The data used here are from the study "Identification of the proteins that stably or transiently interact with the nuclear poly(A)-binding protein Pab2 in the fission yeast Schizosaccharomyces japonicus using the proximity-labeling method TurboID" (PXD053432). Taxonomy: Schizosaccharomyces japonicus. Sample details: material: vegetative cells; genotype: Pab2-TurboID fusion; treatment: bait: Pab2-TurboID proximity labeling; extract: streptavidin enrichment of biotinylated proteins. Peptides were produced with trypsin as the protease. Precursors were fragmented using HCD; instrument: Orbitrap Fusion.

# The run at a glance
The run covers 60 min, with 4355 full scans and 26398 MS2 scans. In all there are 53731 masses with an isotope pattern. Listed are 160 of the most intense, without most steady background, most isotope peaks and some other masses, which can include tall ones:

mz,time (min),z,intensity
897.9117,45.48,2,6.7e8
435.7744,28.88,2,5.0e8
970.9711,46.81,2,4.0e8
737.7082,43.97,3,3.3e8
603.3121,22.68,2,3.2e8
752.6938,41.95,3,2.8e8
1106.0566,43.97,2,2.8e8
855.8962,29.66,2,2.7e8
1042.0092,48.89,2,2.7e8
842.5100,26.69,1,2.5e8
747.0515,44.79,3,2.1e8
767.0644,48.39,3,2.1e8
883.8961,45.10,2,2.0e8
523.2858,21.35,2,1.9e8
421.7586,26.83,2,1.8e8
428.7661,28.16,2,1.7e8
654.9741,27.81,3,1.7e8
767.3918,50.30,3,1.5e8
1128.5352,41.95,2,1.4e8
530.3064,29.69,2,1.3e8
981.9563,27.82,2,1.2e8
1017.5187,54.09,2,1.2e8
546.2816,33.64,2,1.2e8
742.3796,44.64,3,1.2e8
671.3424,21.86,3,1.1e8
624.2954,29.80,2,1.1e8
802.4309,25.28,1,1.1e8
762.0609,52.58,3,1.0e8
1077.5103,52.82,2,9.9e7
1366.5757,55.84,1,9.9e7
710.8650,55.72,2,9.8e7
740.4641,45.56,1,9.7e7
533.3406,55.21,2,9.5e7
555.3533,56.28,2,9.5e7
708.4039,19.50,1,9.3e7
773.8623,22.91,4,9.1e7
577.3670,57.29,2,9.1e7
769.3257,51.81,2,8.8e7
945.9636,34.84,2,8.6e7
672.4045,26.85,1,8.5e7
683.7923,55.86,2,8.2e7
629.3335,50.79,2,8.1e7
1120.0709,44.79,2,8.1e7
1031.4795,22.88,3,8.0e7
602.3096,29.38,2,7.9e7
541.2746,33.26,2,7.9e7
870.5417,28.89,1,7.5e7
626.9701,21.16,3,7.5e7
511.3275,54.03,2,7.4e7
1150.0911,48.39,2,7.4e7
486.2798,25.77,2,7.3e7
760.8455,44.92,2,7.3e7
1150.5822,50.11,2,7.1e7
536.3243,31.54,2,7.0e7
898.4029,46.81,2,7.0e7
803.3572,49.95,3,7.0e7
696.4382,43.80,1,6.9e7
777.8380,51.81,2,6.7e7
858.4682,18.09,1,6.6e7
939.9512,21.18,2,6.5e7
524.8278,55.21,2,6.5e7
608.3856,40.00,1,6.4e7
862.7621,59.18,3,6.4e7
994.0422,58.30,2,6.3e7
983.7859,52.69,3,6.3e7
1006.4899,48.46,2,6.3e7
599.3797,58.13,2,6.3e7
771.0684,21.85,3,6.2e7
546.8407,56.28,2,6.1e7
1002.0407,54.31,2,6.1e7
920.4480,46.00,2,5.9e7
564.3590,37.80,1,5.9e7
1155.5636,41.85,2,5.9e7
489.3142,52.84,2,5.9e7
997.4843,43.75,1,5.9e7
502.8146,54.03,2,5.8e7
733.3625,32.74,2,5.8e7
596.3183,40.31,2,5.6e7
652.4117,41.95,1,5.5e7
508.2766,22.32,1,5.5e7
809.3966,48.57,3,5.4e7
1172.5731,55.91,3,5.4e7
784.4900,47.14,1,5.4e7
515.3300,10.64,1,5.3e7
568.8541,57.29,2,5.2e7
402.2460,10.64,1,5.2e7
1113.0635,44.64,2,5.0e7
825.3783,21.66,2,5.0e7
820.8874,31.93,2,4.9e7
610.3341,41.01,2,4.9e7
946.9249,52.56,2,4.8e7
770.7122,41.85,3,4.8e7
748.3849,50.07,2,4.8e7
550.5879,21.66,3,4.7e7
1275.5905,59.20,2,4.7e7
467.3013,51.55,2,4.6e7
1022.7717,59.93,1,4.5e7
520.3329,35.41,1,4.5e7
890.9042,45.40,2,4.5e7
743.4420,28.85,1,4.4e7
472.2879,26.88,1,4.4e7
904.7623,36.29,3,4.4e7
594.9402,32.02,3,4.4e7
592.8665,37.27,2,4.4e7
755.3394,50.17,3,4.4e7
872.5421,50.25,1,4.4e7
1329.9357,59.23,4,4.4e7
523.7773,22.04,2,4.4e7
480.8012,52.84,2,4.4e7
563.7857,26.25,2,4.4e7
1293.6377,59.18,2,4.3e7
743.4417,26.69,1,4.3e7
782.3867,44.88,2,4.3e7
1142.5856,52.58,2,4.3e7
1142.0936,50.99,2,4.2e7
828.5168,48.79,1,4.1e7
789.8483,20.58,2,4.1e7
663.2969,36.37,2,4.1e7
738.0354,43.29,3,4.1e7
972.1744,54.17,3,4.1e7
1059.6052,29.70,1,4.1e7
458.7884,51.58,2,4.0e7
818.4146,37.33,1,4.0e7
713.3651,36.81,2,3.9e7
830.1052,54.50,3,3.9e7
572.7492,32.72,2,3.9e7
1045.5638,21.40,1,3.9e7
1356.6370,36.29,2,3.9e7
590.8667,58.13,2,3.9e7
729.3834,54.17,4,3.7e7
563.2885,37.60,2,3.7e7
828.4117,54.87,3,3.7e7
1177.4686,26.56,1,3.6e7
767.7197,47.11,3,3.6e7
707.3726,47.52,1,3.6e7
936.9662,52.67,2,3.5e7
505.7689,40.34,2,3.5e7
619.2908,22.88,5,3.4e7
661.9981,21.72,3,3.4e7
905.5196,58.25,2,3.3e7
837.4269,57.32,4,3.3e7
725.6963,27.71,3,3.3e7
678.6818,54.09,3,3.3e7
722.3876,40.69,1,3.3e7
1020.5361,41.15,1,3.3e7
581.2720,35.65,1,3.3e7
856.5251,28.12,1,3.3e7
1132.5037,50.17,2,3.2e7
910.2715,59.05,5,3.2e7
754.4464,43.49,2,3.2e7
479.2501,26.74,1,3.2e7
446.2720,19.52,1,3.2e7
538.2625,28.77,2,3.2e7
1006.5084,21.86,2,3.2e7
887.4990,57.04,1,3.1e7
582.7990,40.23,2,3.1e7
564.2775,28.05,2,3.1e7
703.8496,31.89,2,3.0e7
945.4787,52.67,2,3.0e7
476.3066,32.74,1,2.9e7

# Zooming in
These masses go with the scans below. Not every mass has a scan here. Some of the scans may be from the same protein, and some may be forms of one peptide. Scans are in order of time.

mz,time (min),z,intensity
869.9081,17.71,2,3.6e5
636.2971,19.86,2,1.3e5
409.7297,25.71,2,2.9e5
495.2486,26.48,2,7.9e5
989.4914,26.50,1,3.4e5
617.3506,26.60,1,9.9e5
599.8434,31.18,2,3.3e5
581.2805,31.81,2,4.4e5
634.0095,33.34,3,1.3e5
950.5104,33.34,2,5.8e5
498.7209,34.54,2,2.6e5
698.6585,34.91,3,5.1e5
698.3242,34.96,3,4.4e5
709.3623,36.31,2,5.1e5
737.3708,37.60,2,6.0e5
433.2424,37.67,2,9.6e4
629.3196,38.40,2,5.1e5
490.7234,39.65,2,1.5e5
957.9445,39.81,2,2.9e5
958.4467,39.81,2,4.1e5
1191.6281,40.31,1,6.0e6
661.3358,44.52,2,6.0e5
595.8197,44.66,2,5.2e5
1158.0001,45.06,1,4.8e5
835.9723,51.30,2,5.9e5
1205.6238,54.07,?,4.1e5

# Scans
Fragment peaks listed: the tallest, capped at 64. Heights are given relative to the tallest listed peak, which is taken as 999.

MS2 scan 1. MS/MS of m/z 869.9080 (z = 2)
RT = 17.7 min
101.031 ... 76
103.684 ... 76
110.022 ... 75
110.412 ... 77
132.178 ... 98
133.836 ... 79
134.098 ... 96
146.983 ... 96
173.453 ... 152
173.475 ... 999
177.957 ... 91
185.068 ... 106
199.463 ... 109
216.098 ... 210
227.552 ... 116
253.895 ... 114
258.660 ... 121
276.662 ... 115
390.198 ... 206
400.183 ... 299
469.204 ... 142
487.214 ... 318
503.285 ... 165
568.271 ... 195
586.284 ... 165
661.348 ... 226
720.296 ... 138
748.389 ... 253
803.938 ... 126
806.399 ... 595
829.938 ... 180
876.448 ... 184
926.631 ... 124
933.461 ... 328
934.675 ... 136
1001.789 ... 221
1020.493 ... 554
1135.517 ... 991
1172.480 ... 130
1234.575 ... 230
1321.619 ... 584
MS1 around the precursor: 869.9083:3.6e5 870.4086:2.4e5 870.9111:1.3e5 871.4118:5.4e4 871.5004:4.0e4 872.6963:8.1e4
Putative peptide: NTTTSVDSGQSGTLENK
ID confidence: 0.99
Next best: n/a
Annotated peaks:
b2: 216.098
y3: 390.198
b4-H2O: 400.183
b5-H2O: 487.214
y4: 503.285
y11++: 568.271
b6-H2O: 586.284
y6: 661.348
y7: 748.389
y8: 876.448
y9: 933.461
y10: 1020.493
y11: 1135.517
y12: 1234.575
y13: 1321.619

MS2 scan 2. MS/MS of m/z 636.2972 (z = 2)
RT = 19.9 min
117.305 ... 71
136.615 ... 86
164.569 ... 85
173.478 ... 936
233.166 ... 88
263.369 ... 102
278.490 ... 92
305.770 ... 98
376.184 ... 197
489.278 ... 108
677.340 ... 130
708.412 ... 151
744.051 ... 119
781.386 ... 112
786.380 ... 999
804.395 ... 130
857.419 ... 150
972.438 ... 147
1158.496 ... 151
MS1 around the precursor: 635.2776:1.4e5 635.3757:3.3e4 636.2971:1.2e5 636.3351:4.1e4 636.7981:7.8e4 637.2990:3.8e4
Putative peptide: LGEDAPGEDNVR
ID confidence: 0.90
Next best: n/a
Annotated peaks:
y7: 786.380
y8: 857.419
y9: 972.438
y11: 1158.496

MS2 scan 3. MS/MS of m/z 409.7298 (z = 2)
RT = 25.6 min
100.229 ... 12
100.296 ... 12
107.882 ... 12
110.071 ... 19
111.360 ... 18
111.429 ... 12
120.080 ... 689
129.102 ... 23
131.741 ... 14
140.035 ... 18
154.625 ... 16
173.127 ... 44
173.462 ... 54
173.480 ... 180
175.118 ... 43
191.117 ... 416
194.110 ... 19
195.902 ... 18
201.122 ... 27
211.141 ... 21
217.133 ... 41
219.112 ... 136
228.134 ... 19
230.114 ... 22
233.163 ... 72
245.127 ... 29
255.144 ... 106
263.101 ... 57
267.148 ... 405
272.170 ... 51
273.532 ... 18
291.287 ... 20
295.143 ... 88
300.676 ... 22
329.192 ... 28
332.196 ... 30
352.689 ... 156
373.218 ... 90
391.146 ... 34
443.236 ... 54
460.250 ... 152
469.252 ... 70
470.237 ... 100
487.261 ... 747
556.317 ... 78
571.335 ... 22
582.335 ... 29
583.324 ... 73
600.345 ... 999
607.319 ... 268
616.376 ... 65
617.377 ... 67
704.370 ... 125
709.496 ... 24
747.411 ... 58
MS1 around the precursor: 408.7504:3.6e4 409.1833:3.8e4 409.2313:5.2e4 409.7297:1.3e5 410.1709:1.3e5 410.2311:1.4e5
Putative peptide: no confident match

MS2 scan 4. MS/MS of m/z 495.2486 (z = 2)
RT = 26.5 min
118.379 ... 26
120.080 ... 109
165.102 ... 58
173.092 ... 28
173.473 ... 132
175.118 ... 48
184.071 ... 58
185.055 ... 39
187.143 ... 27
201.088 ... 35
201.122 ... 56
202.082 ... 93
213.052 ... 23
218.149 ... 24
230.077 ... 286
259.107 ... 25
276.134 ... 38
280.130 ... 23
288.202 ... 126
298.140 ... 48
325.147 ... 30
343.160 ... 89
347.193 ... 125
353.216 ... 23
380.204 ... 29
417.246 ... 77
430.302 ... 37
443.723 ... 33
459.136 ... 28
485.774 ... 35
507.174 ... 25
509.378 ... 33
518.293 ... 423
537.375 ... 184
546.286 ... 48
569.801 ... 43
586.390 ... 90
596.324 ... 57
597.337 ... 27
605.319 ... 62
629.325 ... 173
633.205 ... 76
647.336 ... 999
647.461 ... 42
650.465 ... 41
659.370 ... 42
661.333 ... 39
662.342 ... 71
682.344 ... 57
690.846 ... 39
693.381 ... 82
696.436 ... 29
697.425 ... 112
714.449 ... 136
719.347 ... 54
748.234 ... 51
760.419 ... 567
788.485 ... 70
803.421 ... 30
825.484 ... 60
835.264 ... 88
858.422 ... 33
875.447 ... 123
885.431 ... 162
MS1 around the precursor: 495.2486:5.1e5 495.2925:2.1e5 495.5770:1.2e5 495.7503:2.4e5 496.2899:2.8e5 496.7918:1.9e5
Putative peptide: NDIETELR
ID confidence: 0.99
Next best: n/a
Annotated peaks:
y1: 175.118
a2: 202.082
b2-NH3: 213.052
b2: 230.077
y2: 288.202
b3-H2O: 325.147
b3: 343.160
y3: 417.246
y4: 518.293
y5-H2O: 629.325
y5: 647.336
y6: 760.419
y7-NH3: 858.422
y7: 875.447

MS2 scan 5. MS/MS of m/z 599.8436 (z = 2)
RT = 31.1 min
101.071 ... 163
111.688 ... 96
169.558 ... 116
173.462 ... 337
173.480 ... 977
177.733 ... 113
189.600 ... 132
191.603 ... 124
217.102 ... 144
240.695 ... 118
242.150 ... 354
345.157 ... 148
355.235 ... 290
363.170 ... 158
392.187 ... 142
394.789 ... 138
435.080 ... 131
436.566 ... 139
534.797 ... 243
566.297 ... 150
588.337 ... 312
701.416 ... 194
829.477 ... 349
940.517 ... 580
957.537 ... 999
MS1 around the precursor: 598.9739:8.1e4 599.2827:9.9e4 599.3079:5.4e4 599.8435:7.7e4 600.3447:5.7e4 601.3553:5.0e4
Putative peptide: IQQQLNVLDK
ID confidence: 0.90
Next best: n/a
Annotated peaks:
immonium Q: 101.071
b2: 242.150
y5: 588.337
y6: 701.416
y7: 829.477
y8-NH3: 940.517
y8: 957.537

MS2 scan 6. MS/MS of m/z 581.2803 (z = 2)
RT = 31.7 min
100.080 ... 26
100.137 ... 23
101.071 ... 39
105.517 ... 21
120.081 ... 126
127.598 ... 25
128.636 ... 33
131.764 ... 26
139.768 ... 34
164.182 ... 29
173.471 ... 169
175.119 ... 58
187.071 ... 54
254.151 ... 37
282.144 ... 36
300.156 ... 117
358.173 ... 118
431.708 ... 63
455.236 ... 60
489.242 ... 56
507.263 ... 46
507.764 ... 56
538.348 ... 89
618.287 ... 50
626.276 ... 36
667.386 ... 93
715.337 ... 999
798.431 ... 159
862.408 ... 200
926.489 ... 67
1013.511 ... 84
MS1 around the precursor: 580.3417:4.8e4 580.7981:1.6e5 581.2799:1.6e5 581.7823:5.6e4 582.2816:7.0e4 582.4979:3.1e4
Putative peptide: EGLFPEGQER
ID confidence: 0.99
Next best: n/a
Annotated peaks:
immonium Q: 101.071
immonium F: 120.081
y1: 175.119
b2: 187.071
b3-H2O: 282.144
b3: 300.156
y6++: 358.173
y7++: 431.708
y4: 489.242
y5: 618.287
y6: 715.337
y7: 862.408

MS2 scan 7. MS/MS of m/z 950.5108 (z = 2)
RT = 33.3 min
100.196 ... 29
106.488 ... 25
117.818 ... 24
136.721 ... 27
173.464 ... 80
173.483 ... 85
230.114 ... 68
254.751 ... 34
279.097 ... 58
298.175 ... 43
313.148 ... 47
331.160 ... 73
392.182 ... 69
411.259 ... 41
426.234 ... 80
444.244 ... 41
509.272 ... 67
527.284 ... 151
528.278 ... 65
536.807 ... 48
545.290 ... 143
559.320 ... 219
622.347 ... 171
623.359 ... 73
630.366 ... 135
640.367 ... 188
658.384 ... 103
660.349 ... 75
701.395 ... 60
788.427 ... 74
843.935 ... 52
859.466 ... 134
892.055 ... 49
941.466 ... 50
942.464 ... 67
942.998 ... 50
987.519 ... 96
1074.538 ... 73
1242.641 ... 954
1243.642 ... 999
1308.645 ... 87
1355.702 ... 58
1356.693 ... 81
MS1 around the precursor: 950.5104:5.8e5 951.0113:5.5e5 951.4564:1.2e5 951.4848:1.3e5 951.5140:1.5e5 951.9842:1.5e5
Putative peptide: TITQTLPASQASAAPSISR
ID confidence: 0.99
Next best: n/a
Annotated peaks:
int TQ: 230.114
b3-H2O: 298.175
int TQT-H2O: 313.148
int TQT: 331.160
b4-H2O: 426.234
b4: 444.244
b5-H2O: 527.284
b5: 545.290
y5: 559.320
y6: 630.366
b6-H2O: 640.367
b6: 658.384
y7: 701.395
y8: 788.427
y9: 859.466
y10: 987.519
y11: 1074.538
y13: 1242.641
y13 M+1: 1243.642
y14: 1355.702

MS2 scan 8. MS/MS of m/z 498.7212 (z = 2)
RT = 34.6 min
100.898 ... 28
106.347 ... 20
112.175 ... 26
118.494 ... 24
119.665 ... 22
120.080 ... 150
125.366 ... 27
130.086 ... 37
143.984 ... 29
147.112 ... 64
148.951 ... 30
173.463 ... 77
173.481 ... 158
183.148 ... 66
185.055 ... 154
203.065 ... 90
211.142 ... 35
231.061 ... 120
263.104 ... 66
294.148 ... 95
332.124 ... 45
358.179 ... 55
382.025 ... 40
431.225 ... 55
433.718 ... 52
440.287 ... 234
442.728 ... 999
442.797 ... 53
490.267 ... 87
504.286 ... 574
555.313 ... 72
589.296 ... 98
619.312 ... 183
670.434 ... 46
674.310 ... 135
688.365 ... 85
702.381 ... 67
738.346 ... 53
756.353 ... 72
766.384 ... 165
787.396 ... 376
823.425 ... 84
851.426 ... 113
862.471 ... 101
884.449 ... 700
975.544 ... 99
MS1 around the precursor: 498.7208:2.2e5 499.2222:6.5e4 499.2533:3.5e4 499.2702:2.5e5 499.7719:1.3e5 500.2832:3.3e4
Putative peptide: DDFDPLM[Oxidation]K
ID confidence: 0.99
Next best: n/a
Annotated peaks:
immonium F: 120.080
y1-NH3: 130.086
y1: 147.112
a2: 203.065
b2: 231.061
y2: 294.148
int PLM[Oxidation]: 358.179
y4-CH4SO: 440.287
y4: 504.286
y5-CH4SO: 555.313
y5: 619.312
y6-CH4SO: 702.381
y6: 766.384

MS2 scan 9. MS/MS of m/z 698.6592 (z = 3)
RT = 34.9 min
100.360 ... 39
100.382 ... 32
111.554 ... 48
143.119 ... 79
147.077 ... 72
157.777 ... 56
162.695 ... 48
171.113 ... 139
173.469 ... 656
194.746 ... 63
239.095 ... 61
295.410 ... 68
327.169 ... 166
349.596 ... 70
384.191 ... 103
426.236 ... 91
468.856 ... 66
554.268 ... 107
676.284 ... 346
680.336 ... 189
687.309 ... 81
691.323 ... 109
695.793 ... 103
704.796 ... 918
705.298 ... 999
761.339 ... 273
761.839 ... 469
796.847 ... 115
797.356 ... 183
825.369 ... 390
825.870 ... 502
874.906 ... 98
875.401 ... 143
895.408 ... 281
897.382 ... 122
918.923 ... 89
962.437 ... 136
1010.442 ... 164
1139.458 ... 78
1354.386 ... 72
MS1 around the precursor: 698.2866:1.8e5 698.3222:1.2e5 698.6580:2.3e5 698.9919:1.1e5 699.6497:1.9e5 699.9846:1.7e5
Putative peptide: VASSVGAIGPDEDGFHEYSR selected as M+1
ID confidence: 0.99
Next best: n/a
Annotated peaks:
a2: 143.119
b2: 171.113
b4-H2O: 327.169
b5-H2O: 426.236
y4: 554.268
y11++: 676.284
y5: 691.323
y12-H2O++: 695.793
y12++: 704.796
y12++ M+1: 705.298
y13++: 761.339
y13++ M+1: 761.839
y14++: 796.847
y15++: 825.369
b17-H2O++: 825.870
y16++: 874.906
y16++ M+1: 875.401
y7: 895.408
y8: 1010.442
y9: 1139.458

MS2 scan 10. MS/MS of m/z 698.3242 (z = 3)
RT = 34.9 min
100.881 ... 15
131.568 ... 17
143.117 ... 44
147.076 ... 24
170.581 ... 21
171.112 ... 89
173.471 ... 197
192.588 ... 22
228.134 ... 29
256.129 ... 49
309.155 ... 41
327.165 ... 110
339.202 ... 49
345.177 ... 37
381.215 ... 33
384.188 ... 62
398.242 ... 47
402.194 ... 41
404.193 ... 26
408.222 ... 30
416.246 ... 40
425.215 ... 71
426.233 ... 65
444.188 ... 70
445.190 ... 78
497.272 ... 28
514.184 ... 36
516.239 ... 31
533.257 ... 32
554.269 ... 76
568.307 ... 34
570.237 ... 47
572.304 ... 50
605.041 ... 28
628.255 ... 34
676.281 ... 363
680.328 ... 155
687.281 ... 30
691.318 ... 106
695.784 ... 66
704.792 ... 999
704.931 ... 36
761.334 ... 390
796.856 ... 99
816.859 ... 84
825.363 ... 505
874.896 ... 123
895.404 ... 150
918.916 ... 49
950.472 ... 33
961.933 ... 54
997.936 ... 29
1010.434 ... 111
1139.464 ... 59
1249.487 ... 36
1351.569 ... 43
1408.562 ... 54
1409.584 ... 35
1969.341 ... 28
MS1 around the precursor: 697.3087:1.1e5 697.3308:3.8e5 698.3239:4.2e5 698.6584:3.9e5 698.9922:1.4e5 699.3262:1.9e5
Putative peptide: VASSVGAIGPDEDGFHEYSR
ID confidence: 0.99
Next best: n/a
Annotated peaks:
a2: 143.117
b2: 171.112
int VGA: 228.134
b4-H2O: 327.165
int AIGP: 339.202
b4: 345.177
y3: 425.215
b5-H2O: 426.233
y9++: 570.237
b7: 572.304
y11++: 676.281
y5: 691.318
y12-H2O++: 695.784
y12++: 704.792
y13++: 761.334
y14++: 796.856
y15-NH3++: 816.859
y15++: 825.363
y16++: 874.896
y7: 895.404
y18++: 961.933
y8: 1010.434
y9: 1139.464
y11: 1351.569
y12: 1408.562

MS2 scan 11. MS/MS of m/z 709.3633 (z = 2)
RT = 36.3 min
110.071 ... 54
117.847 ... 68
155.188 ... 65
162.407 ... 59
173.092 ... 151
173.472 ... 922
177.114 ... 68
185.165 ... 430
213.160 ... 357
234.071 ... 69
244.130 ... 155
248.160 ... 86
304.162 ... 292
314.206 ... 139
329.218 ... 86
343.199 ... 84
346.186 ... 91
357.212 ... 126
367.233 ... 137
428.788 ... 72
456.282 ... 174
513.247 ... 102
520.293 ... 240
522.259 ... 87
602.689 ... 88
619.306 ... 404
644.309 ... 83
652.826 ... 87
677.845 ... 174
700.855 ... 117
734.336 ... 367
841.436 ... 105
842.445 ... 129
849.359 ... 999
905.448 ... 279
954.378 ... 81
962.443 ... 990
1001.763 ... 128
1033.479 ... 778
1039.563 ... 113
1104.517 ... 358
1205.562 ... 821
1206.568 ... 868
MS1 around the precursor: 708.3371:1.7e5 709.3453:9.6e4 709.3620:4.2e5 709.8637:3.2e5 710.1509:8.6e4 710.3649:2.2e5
Putative peptide: IVTAAIDDSLDER
ID confidence: 0.99
Next best: n/a
Annotated peaks:
int TA: 173.092
a2: 185.165
b2: 213.160
int TAA: 244.130
y2: 304.162
b3: 314.206
int VTAA: 343.199
int TAAI: 357.212
b4-H2O: 367.233
b5: 456.282
y5: 619.306
y12-NH3++: 644.309
y12++: 652.826
precursor-NH3++: 700.855
y6: 734.336
y7: 849.359
y8: 962.443
y9: 1033.479
y10: 1104.517
y11: 1205.562
y11 M+1: 1206.568

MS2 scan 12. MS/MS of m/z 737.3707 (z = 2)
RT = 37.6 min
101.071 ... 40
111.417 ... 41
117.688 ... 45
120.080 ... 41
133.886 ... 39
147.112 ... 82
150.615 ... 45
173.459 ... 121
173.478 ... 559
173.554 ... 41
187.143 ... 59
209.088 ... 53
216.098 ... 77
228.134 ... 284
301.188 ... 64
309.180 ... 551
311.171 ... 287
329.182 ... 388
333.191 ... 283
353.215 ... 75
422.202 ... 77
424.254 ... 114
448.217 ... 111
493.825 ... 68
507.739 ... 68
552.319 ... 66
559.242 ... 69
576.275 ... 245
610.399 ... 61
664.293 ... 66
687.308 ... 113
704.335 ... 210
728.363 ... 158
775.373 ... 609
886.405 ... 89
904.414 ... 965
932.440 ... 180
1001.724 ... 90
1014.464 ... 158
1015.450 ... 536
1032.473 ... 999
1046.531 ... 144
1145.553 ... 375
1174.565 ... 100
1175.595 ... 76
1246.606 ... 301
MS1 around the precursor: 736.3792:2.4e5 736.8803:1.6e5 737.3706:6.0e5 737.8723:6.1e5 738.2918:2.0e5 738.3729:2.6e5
Putative peptide: LNTLQEAQQDWK
ID confidence: 0.99
Next best: n/a
Annotated peaks:
immonium Q: 101.071
y1: 147.112
int NT: 216.098
b2: 228.134
a3: 301.188
b3-H2O: 311.171
b3: 329.182
y2: 333.191
b4-H2O: 424.254
y3: 448.217
y8-H2O++: 507.739
b5-H2O: 552.319
y4: 576.275
y5-NH3: 687.308
y5: 704.335
precursor-H2O++: 728.363
y6: 775.373
y7-H2O: 886.405
y7: 904.414
y8-H2O: 1014.464
y8-NH3: 1015.450
y8: 1032.473
y9: 1145.553
y10: 1246.606

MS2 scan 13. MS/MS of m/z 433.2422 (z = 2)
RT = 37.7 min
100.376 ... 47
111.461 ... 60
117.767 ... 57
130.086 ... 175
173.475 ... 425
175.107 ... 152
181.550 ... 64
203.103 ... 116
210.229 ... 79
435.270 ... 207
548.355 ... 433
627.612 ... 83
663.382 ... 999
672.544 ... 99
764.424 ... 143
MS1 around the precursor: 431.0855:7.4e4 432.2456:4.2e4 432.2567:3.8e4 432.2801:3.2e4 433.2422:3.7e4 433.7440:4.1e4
Putative peptide: TTDLLFR
ID confidence: 0.99
Next best: n/a
Annotated peaks:
a2: 175.107
b2: 203.103
y3: 435.270
y4: 548.355
y5: 663.382
y6: 764.424

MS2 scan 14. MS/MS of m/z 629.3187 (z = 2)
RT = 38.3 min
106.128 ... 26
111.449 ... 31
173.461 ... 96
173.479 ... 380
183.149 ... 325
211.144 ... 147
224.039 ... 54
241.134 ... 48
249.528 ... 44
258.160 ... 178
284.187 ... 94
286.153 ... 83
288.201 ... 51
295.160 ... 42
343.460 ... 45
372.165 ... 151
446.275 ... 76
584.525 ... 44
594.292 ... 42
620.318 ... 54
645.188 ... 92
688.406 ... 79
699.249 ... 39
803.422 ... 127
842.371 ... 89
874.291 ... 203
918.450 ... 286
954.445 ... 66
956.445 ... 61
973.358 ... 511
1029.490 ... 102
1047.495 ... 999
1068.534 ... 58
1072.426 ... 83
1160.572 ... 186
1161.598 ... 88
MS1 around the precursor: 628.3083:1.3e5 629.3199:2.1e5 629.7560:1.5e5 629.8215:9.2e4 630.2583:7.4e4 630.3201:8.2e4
Putative peptide: PIEDDELSALR
ID confidence: 0.99
Next best: n/a
Annotated peaks:
a2: 183.149
b2: 211.144
y2: 288.201
y4: 446.275
precursor-H2O++: 620.318
y6: 688.406
y7: 803.422
y8: 918.450
y9-H2O: 1029.490
y9: 1047.495
y10: 1160.572

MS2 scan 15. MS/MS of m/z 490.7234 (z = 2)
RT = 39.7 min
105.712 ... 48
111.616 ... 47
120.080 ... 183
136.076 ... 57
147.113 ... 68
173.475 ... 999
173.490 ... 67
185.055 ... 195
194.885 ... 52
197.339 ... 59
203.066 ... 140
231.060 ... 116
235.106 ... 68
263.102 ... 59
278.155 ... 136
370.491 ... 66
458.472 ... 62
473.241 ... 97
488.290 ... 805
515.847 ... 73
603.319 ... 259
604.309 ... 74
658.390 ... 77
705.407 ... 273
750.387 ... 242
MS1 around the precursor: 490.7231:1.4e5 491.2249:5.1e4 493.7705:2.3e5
Compared with scan 8, the neutral mass is about 16.00 Da lighter. The peaks in common include scan 8's b2 and y1. Shifted by that mass: scan 8's y2 to 278.155, y4 to 488.290, y5 to 603.319, y6 to 750.387.
Putative peptide: DDFDPLMK
ID confidence: 0.99
Next best: n/a
Annotated peaks:
immonium F: 120.080
y1: 147.113
a2: 203.066
b2: 231.060
int DF-CO: 235.106
int DF: 263.102
y2: 278.155
int FDPL: 473.241
y4: 488.290
y5: 603.319
y6: 750.387

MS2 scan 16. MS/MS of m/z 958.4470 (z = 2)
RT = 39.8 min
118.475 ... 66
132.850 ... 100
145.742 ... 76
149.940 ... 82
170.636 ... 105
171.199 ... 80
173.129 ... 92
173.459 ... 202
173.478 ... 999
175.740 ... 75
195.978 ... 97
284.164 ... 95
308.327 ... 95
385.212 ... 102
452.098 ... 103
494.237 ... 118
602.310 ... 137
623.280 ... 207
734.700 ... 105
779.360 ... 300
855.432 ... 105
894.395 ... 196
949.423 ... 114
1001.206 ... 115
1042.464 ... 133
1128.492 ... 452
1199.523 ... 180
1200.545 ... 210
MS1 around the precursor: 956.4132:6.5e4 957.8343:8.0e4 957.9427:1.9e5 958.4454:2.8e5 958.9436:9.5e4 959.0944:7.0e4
Putative peptide: TVTTAQNASFDGVEFDGR selected as M+1
ID confidence: 0.90
Next best: n/a
Annotated peaks:
a2: 173.129
b3-H2O: 284.164
b4-H2O: 385.212
y4: 494.237
b6: 602.310
y5: 623.280
y7: 779.360
y8: 894.395
precursor-NH3++: 949.423
y10: 1128.492
y11: 1199.523

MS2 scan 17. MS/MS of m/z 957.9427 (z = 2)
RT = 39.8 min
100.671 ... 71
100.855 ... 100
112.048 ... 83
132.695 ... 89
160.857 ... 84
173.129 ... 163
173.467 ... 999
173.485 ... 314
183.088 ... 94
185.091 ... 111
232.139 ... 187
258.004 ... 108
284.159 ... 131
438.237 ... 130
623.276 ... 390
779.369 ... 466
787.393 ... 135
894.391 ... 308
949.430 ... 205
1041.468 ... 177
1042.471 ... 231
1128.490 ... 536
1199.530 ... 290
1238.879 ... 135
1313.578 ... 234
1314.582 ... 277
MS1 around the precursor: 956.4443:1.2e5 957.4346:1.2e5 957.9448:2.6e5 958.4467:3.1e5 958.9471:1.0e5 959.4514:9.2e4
Putative peptide: TVTTAQNASFDGVEFDGR
ID confidence: 0.90
Next best: n/a
Annotated peaks:
a2: 173.129
y2: 232.139
b3-H2O: 284.159
y5: 623.276
y7: 779.369
b8: 787.393
y8: 894.391
precursor-NH3++: 949.430
y9: 1041.468
y9 M+1: 1042.471
y10: 1128.490
y11: 1199.530
y12: 1313.578
y12 M+1: 1314.582

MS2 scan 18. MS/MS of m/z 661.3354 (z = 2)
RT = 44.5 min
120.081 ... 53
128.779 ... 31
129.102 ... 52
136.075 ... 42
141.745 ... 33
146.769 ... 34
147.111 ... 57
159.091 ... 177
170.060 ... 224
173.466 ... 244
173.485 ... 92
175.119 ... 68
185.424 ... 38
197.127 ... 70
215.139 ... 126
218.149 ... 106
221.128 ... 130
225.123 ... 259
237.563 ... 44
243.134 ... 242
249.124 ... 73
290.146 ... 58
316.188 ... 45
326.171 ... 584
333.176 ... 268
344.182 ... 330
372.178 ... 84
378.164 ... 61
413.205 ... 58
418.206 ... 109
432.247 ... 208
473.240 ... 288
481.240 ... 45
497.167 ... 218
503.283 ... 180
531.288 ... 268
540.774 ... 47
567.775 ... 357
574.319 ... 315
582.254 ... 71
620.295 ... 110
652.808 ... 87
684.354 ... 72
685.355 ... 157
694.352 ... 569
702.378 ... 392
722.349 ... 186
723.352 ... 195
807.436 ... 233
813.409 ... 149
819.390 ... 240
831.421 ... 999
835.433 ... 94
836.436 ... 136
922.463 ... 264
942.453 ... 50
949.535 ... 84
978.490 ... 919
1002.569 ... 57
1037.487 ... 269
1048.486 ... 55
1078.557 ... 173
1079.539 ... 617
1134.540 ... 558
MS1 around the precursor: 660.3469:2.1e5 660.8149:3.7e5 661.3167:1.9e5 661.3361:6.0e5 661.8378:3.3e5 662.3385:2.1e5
Putative peptide: none found

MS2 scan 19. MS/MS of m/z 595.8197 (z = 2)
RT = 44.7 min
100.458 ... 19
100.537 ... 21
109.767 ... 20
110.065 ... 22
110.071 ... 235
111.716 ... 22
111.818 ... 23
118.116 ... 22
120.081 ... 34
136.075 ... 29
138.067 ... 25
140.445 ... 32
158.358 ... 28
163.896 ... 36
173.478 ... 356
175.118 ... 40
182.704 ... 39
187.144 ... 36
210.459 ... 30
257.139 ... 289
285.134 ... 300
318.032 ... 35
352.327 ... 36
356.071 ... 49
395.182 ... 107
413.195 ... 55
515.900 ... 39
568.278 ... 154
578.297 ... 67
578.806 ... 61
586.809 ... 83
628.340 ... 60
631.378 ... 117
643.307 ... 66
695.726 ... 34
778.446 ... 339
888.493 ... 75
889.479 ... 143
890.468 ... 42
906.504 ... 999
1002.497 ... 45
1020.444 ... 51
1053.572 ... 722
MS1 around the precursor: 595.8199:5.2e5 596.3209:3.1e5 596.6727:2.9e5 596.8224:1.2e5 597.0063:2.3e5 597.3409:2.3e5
Putative peptide: HFQFTLLER
ID confidence: 0.99
Next best: n/a
Annotated peaks:
immonium H: 110.071
immonium F: 120.081
y1: 175.118
a2: 257.139
b2: 285.134
b3-H2O: 395.182
b3: 413.195
precursor-H2O++: 586.809
y5: 631.378
y6: 778.446
y7-H2O: 888.493
y7-NH3: 889.479
y7: 906.504
y8: 1053.572

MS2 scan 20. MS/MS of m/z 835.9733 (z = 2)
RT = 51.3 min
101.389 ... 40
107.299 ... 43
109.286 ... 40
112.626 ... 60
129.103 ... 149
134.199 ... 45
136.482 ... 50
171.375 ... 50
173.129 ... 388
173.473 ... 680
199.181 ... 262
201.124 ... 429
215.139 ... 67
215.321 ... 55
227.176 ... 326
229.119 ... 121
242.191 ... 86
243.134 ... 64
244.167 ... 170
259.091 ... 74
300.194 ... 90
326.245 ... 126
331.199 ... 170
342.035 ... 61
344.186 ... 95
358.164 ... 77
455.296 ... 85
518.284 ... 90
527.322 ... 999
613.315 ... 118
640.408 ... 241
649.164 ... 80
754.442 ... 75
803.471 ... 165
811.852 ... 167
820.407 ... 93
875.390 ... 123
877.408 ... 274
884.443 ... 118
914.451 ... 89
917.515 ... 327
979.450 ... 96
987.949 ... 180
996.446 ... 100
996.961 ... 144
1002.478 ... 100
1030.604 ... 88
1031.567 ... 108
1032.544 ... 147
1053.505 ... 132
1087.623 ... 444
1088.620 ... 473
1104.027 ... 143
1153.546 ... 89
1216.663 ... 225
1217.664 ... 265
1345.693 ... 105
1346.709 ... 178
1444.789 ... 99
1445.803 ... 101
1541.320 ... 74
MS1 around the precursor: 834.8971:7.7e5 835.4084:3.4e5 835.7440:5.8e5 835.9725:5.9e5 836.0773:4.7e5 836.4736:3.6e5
Putative peptide: LIVEEGLNYLPVSPK
ID confidence: 0.99
Next best: n/a
Annotated peaks:
y1-H2O: 129.103
a2: 199.181
b2: 227.176
y2: 244.167
b3: 326.245
y3: 331.199
int VEE: 358.164
b4: 455.296
y5: 527.322
y6: 640.408
b7: 754.442
y7: 803.471
y8: 917.515
y9: 1030.604
y10: 1087.623
y10 M+1: 1088.620
y11: 1216.663
y11 M+1: 1217.664
y12: 1345.693
y13: 1444.789
y13 M+1: 1445.803

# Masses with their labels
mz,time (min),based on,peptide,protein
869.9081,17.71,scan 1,NTTTSVDSGQSGTLENK,not1
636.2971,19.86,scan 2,LGEDAPGEDNVR,nro1
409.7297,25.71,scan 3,unlabelled,-
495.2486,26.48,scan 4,NDIETELR,swc5
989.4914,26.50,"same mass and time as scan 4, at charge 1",NDIETELR,swc5
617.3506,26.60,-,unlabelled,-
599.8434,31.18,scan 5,IQQQLNVLDK,yop1
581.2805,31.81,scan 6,EGLFPEGQER,not1
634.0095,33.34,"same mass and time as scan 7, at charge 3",TITQTLPASQASAAPSISR,swc5
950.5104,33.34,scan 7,TITQTLPASQASAAPSISR,swc5
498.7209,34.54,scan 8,DDFDPLM[Oxidation]K,not1
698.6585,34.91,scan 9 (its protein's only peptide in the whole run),VASSVGAIGPDEDGFHEYSR selected as M+1,Zf-CCHC type zinc finger protein (B6JY39) (rests on one peptide)
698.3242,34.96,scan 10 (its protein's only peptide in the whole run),VASSVGAIGPDEDGFHEYSR,Zf-CCHC type zinc finger protein (B6JY39) (rests on one peptide)
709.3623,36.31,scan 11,IVTAAIDDSLDER,uracil phosphoribosyltransferase (B6K6L9)
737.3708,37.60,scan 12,LNTLQEAQQDWK,swc5
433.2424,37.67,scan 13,TTDLLFR,nro1
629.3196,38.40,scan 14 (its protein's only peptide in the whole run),PIEDDELSALR,prp10 (rests on one peptide)
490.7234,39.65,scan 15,DDFDPLMK,not1
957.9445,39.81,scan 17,TVTTAQNASFDGVEFDGR,uracil phosphoribosyltransferase (B6K6L9)
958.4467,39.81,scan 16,TVTTAQNASFDGVEFDGR selected as M+1,uracil phosphoribosyltransferase (B6K6L9)
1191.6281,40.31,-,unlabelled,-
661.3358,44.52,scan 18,unlabelled,-
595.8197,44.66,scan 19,HFQFTLLER,not1
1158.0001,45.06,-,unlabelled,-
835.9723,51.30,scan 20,LIVEEGLNYLPVSPK,uracil phosphoribosyltransferase (B6K6L9)
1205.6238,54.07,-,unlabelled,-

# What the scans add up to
- Scans 1, 6, 8, 15 and 19: 4 peptides of CCR4-Not complex subunit Not1 (not1, B6K4N5). These scans cover residues 14-30, 148-156, 181-188 and 209-218 of its 2105 residues.
- Scans 2 and 13: 2 peptides of Nuclear pore complex associated protein (nro1, B6JZW1). These scans cover residues 138-149 and 316-322 of its 374 residues.
- Scans 4, 7 and 12: 3 peptides of SWR1-complex protein 5 (swc5, B6K2J5). These scans cover residues 103-121, 150-161 and 167-174 of its 205 residues.
- Scans 11, 16, 17 and 20: 3 peptides of uracil phosphoribosyltransferase (SJAG_04354, B6K6L9). These scans cover residues 50-82 and 192-204 of its 224 residues.